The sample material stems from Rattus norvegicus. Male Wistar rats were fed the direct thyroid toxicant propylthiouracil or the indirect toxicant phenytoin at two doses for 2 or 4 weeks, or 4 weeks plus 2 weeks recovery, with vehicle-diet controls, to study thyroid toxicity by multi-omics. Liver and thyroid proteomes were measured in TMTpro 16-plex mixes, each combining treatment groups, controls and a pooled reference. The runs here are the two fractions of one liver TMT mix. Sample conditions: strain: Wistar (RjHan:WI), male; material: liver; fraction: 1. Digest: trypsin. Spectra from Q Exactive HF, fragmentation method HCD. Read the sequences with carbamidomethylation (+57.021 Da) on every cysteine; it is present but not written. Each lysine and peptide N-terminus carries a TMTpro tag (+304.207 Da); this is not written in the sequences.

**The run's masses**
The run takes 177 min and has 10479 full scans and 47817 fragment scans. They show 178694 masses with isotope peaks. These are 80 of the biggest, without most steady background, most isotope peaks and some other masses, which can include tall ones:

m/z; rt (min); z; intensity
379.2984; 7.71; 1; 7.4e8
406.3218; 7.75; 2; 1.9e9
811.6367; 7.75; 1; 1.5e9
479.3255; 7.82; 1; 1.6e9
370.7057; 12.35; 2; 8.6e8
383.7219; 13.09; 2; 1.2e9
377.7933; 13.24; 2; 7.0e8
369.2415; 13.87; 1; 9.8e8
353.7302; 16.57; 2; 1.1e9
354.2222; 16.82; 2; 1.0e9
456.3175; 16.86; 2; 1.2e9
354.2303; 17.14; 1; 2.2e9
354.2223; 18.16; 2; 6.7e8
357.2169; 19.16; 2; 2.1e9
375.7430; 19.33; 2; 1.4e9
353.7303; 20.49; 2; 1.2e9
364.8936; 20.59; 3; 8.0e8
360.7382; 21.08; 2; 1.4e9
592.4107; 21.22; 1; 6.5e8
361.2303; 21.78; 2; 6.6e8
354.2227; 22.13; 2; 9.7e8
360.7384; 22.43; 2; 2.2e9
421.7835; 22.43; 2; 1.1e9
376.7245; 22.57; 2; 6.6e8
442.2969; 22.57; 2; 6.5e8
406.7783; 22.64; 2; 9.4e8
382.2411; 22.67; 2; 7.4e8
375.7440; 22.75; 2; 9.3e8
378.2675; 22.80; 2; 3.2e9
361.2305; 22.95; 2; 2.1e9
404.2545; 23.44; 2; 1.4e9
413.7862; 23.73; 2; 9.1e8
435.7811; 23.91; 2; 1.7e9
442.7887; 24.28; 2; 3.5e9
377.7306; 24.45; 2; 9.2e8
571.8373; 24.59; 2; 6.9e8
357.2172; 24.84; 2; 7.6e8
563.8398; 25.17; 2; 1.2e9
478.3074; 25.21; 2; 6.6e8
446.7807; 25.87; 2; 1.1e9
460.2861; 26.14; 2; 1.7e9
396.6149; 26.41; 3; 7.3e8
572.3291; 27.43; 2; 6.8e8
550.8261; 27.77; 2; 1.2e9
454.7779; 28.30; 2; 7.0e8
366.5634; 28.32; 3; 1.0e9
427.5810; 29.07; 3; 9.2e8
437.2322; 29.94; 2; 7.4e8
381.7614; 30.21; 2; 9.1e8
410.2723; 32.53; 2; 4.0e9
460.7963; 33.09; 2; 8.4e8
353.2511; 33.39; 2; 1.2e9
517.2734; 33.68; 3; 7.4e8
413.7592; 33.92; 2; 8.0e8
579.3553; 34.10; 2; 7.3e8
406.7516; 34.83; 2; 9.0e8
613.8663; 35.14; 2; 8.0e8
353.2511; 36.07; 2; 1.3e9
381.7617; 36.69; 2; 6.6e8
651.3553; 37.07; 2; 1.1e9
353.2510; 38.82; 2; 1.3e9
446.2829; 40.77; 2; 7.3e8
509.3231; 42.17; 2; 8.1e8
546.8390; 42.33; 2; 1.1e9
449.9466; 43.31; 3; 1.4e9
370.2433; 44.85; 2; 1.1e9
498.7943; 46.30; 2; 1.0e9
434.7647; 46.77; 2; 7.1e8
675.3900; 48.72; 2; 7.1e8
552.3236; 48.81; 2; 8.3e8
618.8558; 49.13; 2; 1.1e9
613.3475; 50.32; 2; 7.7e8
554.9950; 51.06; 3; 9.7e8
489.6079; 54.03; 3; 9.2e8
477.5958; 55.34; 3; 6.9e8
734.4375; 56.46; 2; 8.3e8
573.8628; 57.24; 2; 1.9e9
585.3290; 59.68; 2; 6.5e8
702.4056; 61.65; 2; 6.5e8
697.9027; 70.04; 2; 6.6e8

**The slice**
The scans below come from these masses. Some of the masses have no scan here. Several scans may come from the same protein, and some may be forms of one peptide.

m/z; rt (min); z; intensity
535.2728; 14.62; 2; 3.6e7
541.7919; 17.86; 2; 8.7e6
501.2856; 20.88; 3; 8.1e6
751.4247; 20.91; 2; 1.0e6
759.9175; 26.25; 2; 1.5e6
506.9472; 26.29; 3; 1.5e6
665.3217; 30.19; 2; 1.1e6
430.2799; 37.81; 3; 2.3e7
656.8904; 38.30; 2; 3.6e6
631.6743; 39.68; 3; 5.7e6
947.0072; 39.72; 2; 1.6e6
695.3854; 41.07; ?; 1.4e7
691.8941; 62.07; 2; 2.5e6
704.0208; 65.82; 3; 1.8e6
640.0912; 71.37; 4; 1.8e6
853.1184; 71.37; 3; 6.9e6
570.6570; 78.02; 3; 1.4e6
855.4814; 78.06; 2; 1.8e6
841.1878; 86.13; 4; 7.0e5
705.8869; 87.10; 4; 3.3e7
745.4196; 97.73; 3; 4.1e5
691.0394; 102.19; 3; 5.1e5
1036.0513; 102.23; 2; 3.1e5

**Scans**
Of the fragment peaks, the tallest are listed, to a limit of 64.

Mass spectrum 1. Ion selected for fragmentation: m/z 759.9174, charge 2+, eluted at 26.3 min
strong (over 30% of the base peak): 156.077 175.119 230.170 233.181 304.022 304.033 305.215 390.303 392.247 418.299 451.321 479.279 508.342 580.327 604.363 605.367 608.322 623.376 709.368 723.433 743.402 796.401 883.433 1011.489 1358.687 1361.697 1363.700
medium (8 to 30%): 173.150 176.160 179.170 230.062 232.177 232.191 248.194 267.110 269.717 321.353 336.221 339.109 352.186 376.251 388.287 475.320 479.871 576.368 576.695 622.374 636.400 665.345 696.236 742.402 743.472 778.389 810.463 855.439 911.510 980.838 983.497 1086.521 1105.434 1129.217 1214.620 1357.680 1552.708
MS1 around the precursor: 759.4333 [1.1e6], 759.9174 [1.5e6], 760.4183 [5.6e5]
ID: SSETSSQGK
Confidence: 0.99
Alternatives: none close
Peak assignments:
mz,ion
451.321,y1
508.342,y2
636.400,y3
723.433,y4
810.463,y5
911.510,y6
392.247,b1
479.279,b2
608.322,b3
709.368,b4
796.401,b5
883.433,b6
1011.489,b7
778.389,b5-18
580.327,a3
855.439,a6
983.497,a7
305.215,intact tag

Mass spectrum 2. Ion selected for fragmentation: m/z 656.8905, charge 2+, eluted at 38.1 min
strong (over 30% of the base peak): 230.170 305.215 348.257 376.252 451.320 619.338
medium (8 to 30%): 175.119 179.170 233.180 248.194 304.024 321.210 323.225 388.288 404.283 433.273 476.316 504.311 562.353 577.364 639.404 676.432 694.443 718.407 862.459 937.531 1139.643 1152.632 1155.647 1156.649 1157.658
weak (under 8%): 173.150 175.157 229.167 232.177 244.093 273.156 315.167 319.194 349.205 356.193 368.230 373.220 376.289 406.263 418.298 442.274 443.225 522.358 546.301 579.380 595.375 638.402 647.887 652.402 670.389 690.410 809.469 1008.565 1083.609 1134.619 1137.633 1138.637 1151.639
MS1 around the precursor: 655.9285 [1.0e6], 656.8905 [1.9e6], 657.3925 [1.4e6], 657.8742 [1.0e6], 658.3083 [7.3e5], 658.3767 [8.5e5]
ID: AGASVDGK
Confidence: 0.35
Alternatives: none close
Peak assignments:
mz,ion
451.320,y1
809.469,y5
937.531,y7
376.252,b1
433.273,b2
504.311,b3
690.410,b5
862.459,b7
348.257,a1
476.316,a3
647.887,precursor-18^2+
315.167,GASV internal
305.215,intact tag

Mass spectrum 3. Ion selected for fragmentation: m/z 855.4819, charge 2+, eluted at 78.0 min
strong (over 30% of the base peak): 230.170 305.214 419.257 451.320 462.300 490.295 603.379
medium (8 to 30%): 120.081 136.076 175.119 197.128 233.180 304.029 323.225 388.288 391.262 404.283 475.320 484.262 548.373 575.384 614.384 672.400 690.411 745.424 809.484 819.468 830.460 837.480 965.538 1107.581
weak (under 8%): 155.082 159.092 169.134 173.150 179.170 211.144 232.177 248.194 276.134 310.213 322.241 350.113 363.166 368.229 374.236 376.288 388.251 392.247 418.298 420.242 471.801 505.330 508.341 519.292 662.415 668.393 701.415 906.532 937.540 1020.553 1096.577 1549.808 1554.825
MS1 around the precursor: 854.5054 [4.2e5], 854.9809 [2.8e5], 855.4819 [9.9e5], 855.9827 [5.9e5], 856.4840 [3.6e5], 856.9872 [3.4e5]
ID: NAISFQMYK
Confidence: 0.99
Alternatives: none close
Peak assignments:
mz,ion
451.320,y1
614.384,y2
745.424,y3
1020.553,y5
1107.581,y6
419.257,b1
490.295,b2
603.379,b3
690.411,b4
837.480,b5
965.538,b6
1096.577,b7
672.400,b4-18
819.468,b5-18
391.262,a1
462.300,a2
575.384,a3
662.415,a4
809.484,a5
937.540,a6
276.134,FQ internal
363.166,SFQ internal
120.081,imm F
136.076,imm Y
305.214,intact tag

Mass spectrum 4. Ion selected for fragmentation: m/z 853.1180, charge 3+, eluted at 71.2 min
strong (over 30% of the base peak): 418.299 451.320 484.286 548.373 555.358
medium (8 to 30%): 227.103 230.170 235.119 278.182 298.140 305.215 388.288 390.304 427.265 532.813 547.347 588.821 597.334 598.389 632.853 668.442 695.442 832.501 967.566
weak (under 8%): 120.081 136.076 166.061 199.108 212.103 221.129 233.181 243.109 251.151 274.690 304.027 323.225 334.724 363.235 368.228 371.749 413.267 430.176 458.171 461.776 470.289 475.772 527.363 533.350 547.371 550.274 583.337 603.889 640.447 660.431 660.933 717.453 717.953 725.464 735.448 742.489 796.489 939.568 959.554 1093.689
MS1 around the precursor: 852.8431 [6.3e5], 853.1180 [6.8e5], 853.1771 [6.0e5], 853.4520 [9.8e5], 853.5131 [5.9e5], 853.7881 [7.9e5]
ID: IHLGQNPEACSSYTFPK
Confidence: 0.99
Alternatives: none close
Peak assignments:
mz,ion
451.320,y1
548.373,y2
274.690,y2^2+
695.442,y3
796.489,y4
959.554,y5
418.299,b1
555.358,b2
278.182,b2^2+
668.442,b3
334.724,b3^2+
725.464,b4
363.235,b4^2+
427.265,b5^2+
967.566,b6
484.286,b6^2+
532.813,b7^2+
597.334,b8^2+
632.853,b9^2+
475.772,b6-17^2+
588.821,b8-17^2+
390.304,a1
527.363,a2
640.447,a3
939.568,a6
199.108,PE-28 internal
212.103,NP internal
227.103,PE internal
243.109,QN internal
251.151,HL internal
298.140,PEA internal
458.171,PEAC internal
120.081,imm F
136.076,imm Y
305.215,intact tag

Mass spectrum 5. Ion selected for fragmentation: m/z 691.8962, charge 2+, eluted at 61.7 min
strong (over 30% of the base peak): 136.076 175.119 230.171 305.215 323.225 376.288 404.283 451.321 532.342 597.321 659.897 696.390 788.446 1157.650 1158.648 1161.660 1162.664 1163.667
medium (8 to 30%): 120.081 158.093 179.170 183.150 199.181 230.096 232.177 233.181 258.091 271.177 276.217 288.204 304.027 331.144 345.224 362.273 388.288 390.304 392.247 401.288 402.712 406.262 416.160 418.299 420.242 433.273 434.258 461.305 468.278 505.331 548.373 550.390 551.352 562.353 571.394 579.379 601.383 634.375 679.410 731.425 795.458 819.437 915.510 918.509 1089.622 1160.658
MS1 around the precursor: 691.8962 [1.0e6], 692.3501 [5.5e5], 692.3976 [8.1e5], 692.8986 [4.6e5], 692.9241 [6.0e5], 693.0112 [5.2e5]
ID: VTM[Oxidation]CAVLLR
Confidence: 0.99
Alternatives: none close
Peak assignments:
mz,ion
175.119,y1
288.204,y2
401.288,y3
571.394,y5
731.425,y6
404.283,b1
505.331,b2
158.093,y1-17
271.177,y2-17
915.510,y8-64
819.437,b5-64
918.509,b6-64
376.288,a1
659.897,precursor-64^2+
305.215,intact tag

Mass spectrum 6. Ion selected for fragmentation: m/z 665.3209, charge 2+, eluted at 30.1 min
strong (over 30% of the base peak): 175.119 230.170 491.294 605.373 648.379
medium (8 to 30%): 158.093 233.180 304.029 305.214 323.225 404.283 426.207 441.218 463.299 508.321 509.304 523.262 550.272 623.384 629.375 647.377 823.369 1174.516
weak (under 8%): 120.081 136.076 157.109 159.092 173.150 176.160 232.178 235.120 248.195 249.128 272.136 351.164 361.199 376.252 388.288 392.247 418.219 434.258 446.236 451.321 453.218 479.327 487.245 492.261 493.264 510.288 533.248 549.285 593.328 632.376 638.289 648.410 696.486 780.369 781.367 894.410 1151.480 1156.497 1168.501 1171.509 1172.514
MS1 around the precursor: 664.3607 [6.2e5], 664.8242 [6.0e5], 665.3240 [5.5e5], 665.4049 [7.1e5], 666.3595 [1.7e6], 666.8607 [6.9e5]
ID: SDGSENFNR
Confidence: 0.98
Alternatives: none close
Peak assignments:
mz,ion
175.119,y1
550.272,y4
823.369,y7
392.247,b1
780.369,b5
894.410,b6
157.109,y1-18
158.093,y1-17
272.136,y2-17
418.219,y3-18
533.248,y4-17
120.081,imm F
305.214,intact tag

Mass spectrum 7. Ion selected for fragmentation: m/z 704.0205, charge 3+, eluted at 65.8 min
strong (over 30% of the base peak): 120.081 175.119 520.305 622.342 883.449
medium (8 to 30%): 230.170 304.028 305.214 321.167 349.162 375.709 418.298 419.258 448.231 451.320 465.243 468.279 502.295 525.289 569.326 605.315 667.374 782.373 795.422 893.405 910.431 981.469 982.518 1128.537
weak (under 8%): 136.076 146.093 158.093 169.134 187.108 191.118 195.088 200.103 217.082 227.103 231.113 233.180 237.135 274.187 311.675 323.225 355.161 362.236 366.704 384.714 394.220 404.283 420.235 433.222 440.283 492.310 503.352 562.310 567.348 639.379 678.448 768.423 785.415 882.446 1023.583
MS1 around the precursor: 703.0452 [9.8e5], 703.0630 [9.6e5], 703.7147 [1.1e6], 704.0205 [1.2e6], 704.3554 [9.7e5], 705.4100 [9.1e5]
ID: GGTFTDVFAQCPGGHVR
Confidence: 0.99
Alternatives: none close
Peak assignments:
mz,ion
175.119,y1
274.187,y2
525.289,y5
622.342,y6
311.675,y6^2+
782.373,y7
910.431,y8
981.469,y9
1128.537,y10
362.236,b1
419.258,b2
520.305,b3
667.374,b4
768.423,b5
883.449,b6
982.518,b7
158.093,y1-17
394.220,y3-17
605.315,y6-17
893.405,y8-17
502.295,b3-18
492.310,a3
639.379,a4
195.088,GH internal
200.103,AQ internal
217.082,TD internal
237.135,HV internal
349.162,PGGH internal
448.231,PGGHV internal
120.081,imm F
305.214,intact tag

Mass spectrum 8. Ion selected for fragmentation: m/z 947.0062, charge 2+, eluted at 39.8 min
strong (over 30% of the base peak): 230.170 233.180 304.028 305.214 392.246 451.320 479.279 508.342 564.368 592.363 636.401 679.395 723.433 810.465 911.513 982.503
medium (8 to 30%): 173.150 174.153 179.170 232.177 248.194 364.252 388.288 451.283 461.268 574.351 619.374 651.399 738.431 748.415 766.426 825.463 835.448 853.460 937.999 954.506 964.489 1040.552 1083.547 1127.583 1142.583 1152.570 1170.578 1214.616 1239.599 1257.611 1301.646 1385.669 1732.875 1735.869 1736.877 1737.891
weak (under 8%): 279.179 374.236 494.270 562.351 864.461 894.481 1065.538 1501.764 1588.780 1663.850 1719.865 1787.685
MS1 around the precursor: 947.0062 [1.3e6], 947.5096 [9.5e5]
Relative to scan 1, this peptide measures about 374.18 Da heavier. The peaks in common include scan 1's b1, b2, y1, y2, y3, y4, y5 and y6. Shifted by that mass: scan 1's b3 to 982.503 (b7 here), b4 to 1083.547 (b8 here), b5 to 1170.578 (b9 here), b6 to 1257.611 (b10 here), b7 to 1385.669 (b11 here).
ID: SSLSSSETSSQGK
Confidence: 0.99
Alternatives: none close
Peak assignments:
mz,ion
451.320,y1
508.342,y2
636.401,y3
723.433,y4
810.465,y5
911.513,y6
1040.552,y7
1127.583,y8
1214.616,y9
1301.646,y10
1501.764,y12
392.246,b1
479.279,b2
592.363,b3
679.395,b4
766.426,b5
853.460,b6
982.503,b7
1083.547,b8
1170.578,b9
1257.611,b10
1385.669,b11
619.374,y3-17
894.481,y6-17
461.268,b2-18
574.351,b3-18
748.415,b5-18
835.448,b6-18
964.489,b7-18
1065.538,b8-18
1152.570,b9-18
1239.599,b10-18
364.252,a1
451.283,a2
564.368,a3
651.399,a4
738.431,a5
825.463,a6
954.506,a7
1142.583,a9
937.999,precursor-18^2+
305.214,intact tag

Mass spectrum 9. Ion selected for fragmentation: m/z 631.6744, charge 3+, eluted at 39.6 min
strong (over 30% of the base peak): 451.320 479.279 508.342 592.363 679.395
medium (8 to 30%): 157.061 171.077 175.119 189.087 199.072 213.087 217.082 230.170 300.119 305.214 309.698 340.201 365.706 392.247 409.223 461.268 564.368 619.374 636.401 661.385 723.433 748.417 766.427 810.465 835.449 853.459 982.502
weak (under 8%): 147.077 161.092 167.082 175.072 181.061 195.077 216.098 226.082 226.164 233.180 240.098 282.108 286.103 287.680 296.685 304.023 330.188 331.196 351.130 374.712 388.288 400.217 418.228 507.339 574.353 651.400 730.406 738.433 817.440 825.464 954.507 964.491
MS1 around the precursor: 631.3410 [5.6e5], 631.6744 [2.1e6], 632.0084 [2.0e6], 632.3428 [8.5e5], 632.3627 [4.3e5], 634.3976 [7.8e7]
Same neutral mass as scan 8, at another charge and at about the same time. Shared peaks include that scan's b5, b6, b7, y1, y2, y3, y4 and y5.
ID: SSLSSSETSSQGK
Confidence: 0.99
Alternatives: none close
Peak assignments:
mz,ion
451.320,y1
226.164,y1^2+
508.342,y2
636.401,y3
723.433,y4
810.465,y5
392.247,b1
479.279,b2
592.363,b3
679.395,b4
766.427,b5
853.459,b6
982.502,b7
619.374,y3-17
461.268,b2-18
574.353,b3-18
661.385,b4-18
748.417,b5-18
835.449,b6-18
964.491,b7-18
564.368,a3
651.400,a4
738.433,a5
825.464,a6
954.507,a7
147.077,SS-28 internal
157.061,SS-18 internal
161.092,TS-28 internal
171.077,TS-18 internal
175.072,SS internal
189.087,TS internal
199.072,SE-18 internal
216.098,SQ internal
217.082,SE internal
305.214,intact tag

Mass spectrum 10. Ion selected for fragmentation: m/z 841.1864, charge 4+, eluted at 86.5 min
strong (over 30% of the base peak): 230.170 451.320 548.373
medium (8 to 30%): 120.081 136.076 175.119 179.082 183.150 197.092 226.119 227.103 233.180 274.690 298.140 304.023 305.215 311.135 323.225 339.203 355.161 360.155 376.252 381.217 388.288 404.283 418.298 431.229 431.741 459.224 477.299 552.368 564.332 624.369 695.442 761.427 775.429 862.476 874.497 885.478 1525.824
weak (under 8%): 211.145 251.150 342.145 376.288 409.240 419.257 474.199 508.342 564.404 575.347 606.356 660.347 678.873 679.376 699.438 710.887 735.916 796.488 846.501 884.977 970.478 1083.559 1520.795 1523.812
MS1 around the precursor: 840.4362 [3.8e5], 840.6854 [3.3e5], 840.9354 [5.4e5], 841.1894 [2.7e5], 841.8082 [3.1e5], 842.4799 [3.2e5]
ID: ATFHTPFIHLGQNPEACSSYTFPK via the M+3 peak
Confidence: 0.85
Alternatives: none close
Peak assignments:
mz,ion
451.320,y1
548.373,y2
274.690,y2^2+
695.442,y3
796.488,y4
376.252,b1
477.299,b2
624.369,b3
761.427,b4
381.217,b4^2+
862.476,b5
431.741,b5^2+
678.873,b9^2+
884.977,b13^2+
606.356,b3-18
227.103,PE internal
251.150,IH internal
298.140,PEA internal
120.081,imm F
136.076,imm Y
305.215,intact tag
679.376,b9^2+ isotope
885.478,b13^2+ isotope

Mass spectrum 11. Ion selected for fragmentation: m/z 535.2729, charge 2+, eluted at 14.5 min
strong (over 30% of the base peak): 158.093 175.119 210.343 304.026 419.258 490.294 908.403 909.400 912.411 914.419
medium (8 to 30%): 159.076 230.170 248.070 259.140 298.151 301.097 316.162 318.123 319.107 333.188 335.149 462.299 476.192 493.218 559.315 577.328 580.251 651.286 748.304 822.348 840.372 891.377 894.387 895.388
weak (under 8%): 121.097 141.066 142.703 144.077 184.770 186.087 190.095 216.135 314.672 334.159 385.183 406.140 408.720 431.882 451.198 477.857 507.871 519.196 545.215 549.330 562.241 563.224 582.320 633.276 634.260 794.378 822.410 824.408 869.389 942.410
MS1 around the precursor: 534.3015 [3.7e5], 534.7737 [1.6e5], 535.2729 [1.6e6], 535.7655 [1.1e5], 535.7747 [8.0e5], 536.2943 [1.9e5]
ID: NASCGTR
Confidence: 0.99
Alternatives: none close
Peak assignments:
mz,ion
175.119,y1
333.188,y3
493.218,y4
580.251,y5
651.286,y6
419.258,b1
490.294,b2
577.328,b3
794.378,b5
158.093,y1-17
259.140,y2-17
316.162,y3-17
476.192,y4-17
562.241,y5-18
563.224,y5-17
633.276,y6-18
634.260,y6-17
559.315,b3-18
462.299,a2
549.330,a3
301.097,ASC-18 internal
319.107,ASC internal
406.140,SCGT internal

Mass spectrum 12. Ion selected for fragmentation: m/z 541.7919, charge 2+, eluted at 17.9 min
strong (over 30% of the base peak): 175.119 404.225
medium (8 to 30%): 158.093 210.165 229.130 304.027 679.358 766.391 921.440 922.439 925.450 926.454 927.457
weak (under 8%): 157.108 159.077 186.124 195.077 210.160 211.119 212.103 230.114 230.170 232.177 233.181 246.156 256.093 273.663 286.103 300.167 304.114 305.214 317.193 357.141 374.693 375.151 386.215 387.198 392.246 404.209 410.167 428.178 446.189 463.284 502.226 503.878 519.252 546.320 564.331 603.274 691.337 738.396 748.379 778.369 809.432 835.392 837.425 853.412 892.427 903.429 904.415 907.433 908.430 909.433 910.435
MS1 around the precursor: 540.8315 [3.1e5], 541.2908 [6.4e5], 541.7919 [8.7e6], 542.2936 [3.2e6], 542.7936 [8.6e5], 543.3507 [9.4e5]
ID: SATDSAAR
Confidence: 0.99
Alternatives: none close
Peak assignments:
mz,ion
175.119,y1
246.156,y2
317.193,y3
404.225,y4
519.252,y5
691.337,y7
392.246,b1
463.284,b2
564.331,b3
679.358,b4
766.391,b5
837.425,b6
157.108,y1-18
158.093,y1-17
229.130,y2-17
300.167,y3-17
386.215,y4-18
387.198,y4-17
502.226,y5-17
603.274,y6-17
546.320,b3-18
748.379,b5-18
738.396,a5
809.432,a6
159.077,SA internal
212.103,SAA-18 internal
230.114,SAA internal
286.103,TDS-18 internal
304.114,TDS internal
375.151,ATDS internal
305.214,intact tag

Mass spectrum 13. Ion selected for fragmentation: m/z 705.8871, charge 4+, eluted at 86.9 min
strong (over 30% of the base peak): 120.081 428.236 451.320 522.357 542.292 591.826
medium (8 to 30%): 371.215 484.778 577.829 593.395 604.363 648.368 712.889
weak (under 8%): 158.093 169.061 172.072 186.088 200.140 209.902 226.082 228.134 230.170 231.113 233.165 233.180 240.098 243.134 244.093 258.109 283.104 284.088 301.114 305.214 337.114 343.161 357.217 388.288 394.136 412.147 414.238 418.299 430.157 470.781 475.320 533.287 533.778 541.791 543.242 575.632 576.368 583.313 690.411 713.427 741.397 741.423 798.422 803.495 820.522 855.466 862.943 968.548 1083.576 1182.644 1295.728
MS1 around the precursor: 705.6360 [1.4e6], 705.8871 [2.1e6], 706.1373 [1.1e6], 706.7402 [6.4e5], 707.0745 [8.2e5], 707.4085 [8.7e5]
ID: no reliable match

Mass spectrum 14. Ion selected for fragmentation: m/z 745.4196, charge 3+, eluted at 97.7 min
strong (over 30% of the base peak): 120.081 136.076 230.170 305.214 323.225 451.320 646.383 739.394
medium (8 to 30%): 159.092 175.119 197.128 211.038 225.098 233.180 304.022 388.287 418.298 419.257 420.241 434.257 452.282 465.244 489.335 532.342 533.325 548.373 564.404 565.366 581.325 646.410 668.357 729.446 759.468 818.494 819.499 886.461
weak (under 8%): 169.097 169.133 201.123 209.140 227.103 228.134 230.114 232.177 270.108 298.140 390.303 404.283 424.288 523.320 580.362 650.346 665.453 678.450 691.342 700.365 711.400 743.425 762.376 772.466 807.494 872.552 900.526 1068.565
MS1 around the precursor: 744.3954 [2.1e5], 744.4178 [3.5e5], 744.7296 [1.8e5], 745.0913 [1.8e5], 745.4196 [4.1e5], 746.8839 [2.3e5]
ID: NINLLTMQ[Deamidated]GDYTLK via the M+1 peak
Confidence: 0.90
Alternatives: none close
Peak assignments:
mz,ion
451.320,y1
564.404,y2
665.453,y3
419.257,b1
532.342,b2
646.383,b3
759.468,b4
872.552,b5
136.076,imm Y
305.214,intact tag

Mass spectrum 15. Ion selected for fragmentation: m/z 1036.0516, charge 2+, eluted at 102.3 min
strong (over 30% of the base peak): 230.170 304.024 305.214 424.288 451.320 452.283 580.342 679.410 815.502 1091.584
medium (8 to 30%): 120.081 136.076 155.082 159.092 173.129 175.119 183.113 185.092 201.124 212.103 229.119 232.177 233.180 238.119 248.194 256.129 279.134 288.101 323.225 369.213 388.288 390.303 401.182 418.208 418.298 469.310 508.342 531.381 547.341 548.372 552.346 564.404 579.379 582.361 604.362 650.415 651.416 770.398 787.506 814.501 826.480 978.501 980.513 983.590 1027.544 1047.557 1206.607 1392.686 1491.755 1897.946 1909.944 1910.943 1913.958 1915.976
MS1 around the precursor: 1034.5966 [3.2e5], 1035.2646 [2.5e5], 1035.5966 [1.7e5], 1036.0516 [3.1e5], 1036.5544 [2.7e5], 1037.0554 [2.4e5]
ID: FQVWDLGGQTSIRPY
Confidence: 0.99
Alternatives: none close
Peak assignments:
mz,ion
279.134,y2
978.501,y9
1091.584,y10
1206.607,y11
1392.686,y12
1491.755,y13
452.283,b1
580.342,b2
679.410,b3
980.513,b5
418.208,y3-17
424.288,a1
552.346,a2
651.416,a3
1027.544,precursor-17^2+
173.129,SI-28 internal
183.113,SI-18 internal
201.124,SI internal
229.119,DL internal
401.182,VWD internal
120.081,imm F
136.076,imm Y
159.092,imm W
305.214,intact tag

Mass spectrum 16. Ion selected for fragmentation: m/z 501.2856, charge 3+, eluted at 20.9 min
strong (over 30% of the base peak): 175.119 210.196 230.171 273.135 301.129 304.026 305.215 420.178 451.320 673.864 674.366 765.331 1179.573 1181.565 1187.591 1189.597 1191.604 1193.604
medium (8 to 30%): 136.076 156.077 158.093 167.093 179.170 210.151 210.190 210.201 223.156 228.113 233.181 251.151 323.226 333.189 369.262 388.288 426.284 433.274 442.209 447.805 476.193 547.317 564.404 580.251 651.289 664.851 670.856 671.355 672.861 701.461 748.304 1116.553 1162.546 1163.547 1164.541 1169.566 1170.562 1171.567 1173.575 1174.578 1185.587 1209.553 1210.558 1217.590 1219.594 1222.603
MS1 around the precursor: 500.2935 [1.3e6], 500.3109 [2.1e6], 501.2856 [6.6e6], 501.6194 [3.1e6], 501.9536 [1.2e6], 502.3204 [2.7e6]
Compared with scan 11, this peptide measures about 432.30 Da heavier. Recurring here: scan 11's y1, y3, y5 and y6.
ID: KNASCGTR
Confidence: 0.99
Alternatives: none close
Peak assignments:
mz,ion
175.119,y1
333.189,y3
580.251,y5
651.289,y6
765.331,y7
369.262,b1^2+
426.284,b2^2+
158.093,y1-17
476.193,y4-17
748.304,y7-17
305.215,intact tag

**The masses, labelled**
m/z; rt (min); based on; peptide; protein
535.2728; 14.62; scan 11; NASCGTR; Sec61b
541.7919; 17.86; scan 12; SATDSAAR; Ndufs8
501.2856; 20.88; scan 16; KNASCGTR; Sec61b
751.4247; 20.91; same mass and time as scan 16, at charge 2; KNASCGTR; Sec61b
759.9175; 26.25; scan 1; SSETSSQGK; Eci3
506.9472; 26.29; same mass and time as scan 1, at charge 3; SSETSSQGK; Eci3
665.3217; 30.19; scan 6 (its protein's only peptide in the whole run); SDGSENFNR; Fgl1 (rests on one peptide)
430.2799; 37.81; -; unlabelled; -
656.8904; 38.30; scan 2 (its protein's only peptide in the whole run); AGASVDGK (only a guess); Cped1, if the peptide is right (rests on one peptide)
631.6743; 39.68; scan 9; SSLSSSETSSQGK; Eci3
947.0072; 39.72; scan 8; SSLSSSETSSQGK; Eci3
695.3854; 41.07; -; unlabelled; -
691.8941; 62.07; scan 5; VTM[Oxidation]CAVLLR; Eci3
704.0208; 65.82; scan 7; GGTFTDVFAQCPGGHVR; Oplah
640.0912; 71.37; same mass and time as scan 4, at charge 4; IHLGQNPEACSSYTFPK; Eci3
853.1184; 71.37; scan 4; IHLGQNPEACSSYTFPK; Eci3
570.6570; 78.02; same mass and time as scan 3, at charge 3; NAISFQMYK; Eci3
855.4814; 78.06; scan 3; NAISFQMYK; Eci3
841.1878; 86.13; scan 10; ATFHTPFIHLGQNPEACSSYTFPK via the M+3 peak; Eci3
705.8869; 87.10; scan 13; unlabelled; -
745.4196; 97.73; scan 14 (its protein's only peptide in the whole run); NINLLTMQ[Deamidated]GDYTLK via the M+1 peak; Fgl1 (rests on one peptide)
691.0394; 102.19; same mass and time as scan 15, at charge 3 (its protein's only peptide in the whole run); FQVWDLGGQTSIRPY; Arl1 (rests on one peptide)
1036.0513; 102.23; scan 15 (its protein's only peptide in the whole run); FQVWDLGGQTSIRPY; Arl1 (rests on one peptide)

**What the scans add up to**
- Scans 1, 3, 4, 5, 8, 9 and 10: 6 peptides of Enoyl-CoA delta isomerase 2 (Eci3, A0A0G2K277). These scans cover residues 79-91, 124-132, 178-186 and 227-250 of its 355 residues.
- Scans 6 and 14: 2 peptides of Fibrinogen-like protein 1 (Fgl1, Q5M8C6). These scans cover residues 129-137 and 162-175 of its 314 residues.
- Scans 11 and 16: 2 peptides of Protein transport protein Sec61 subunit beta (Sec61b, F7F271). These scans cover residues 35-42 of its 96 residues.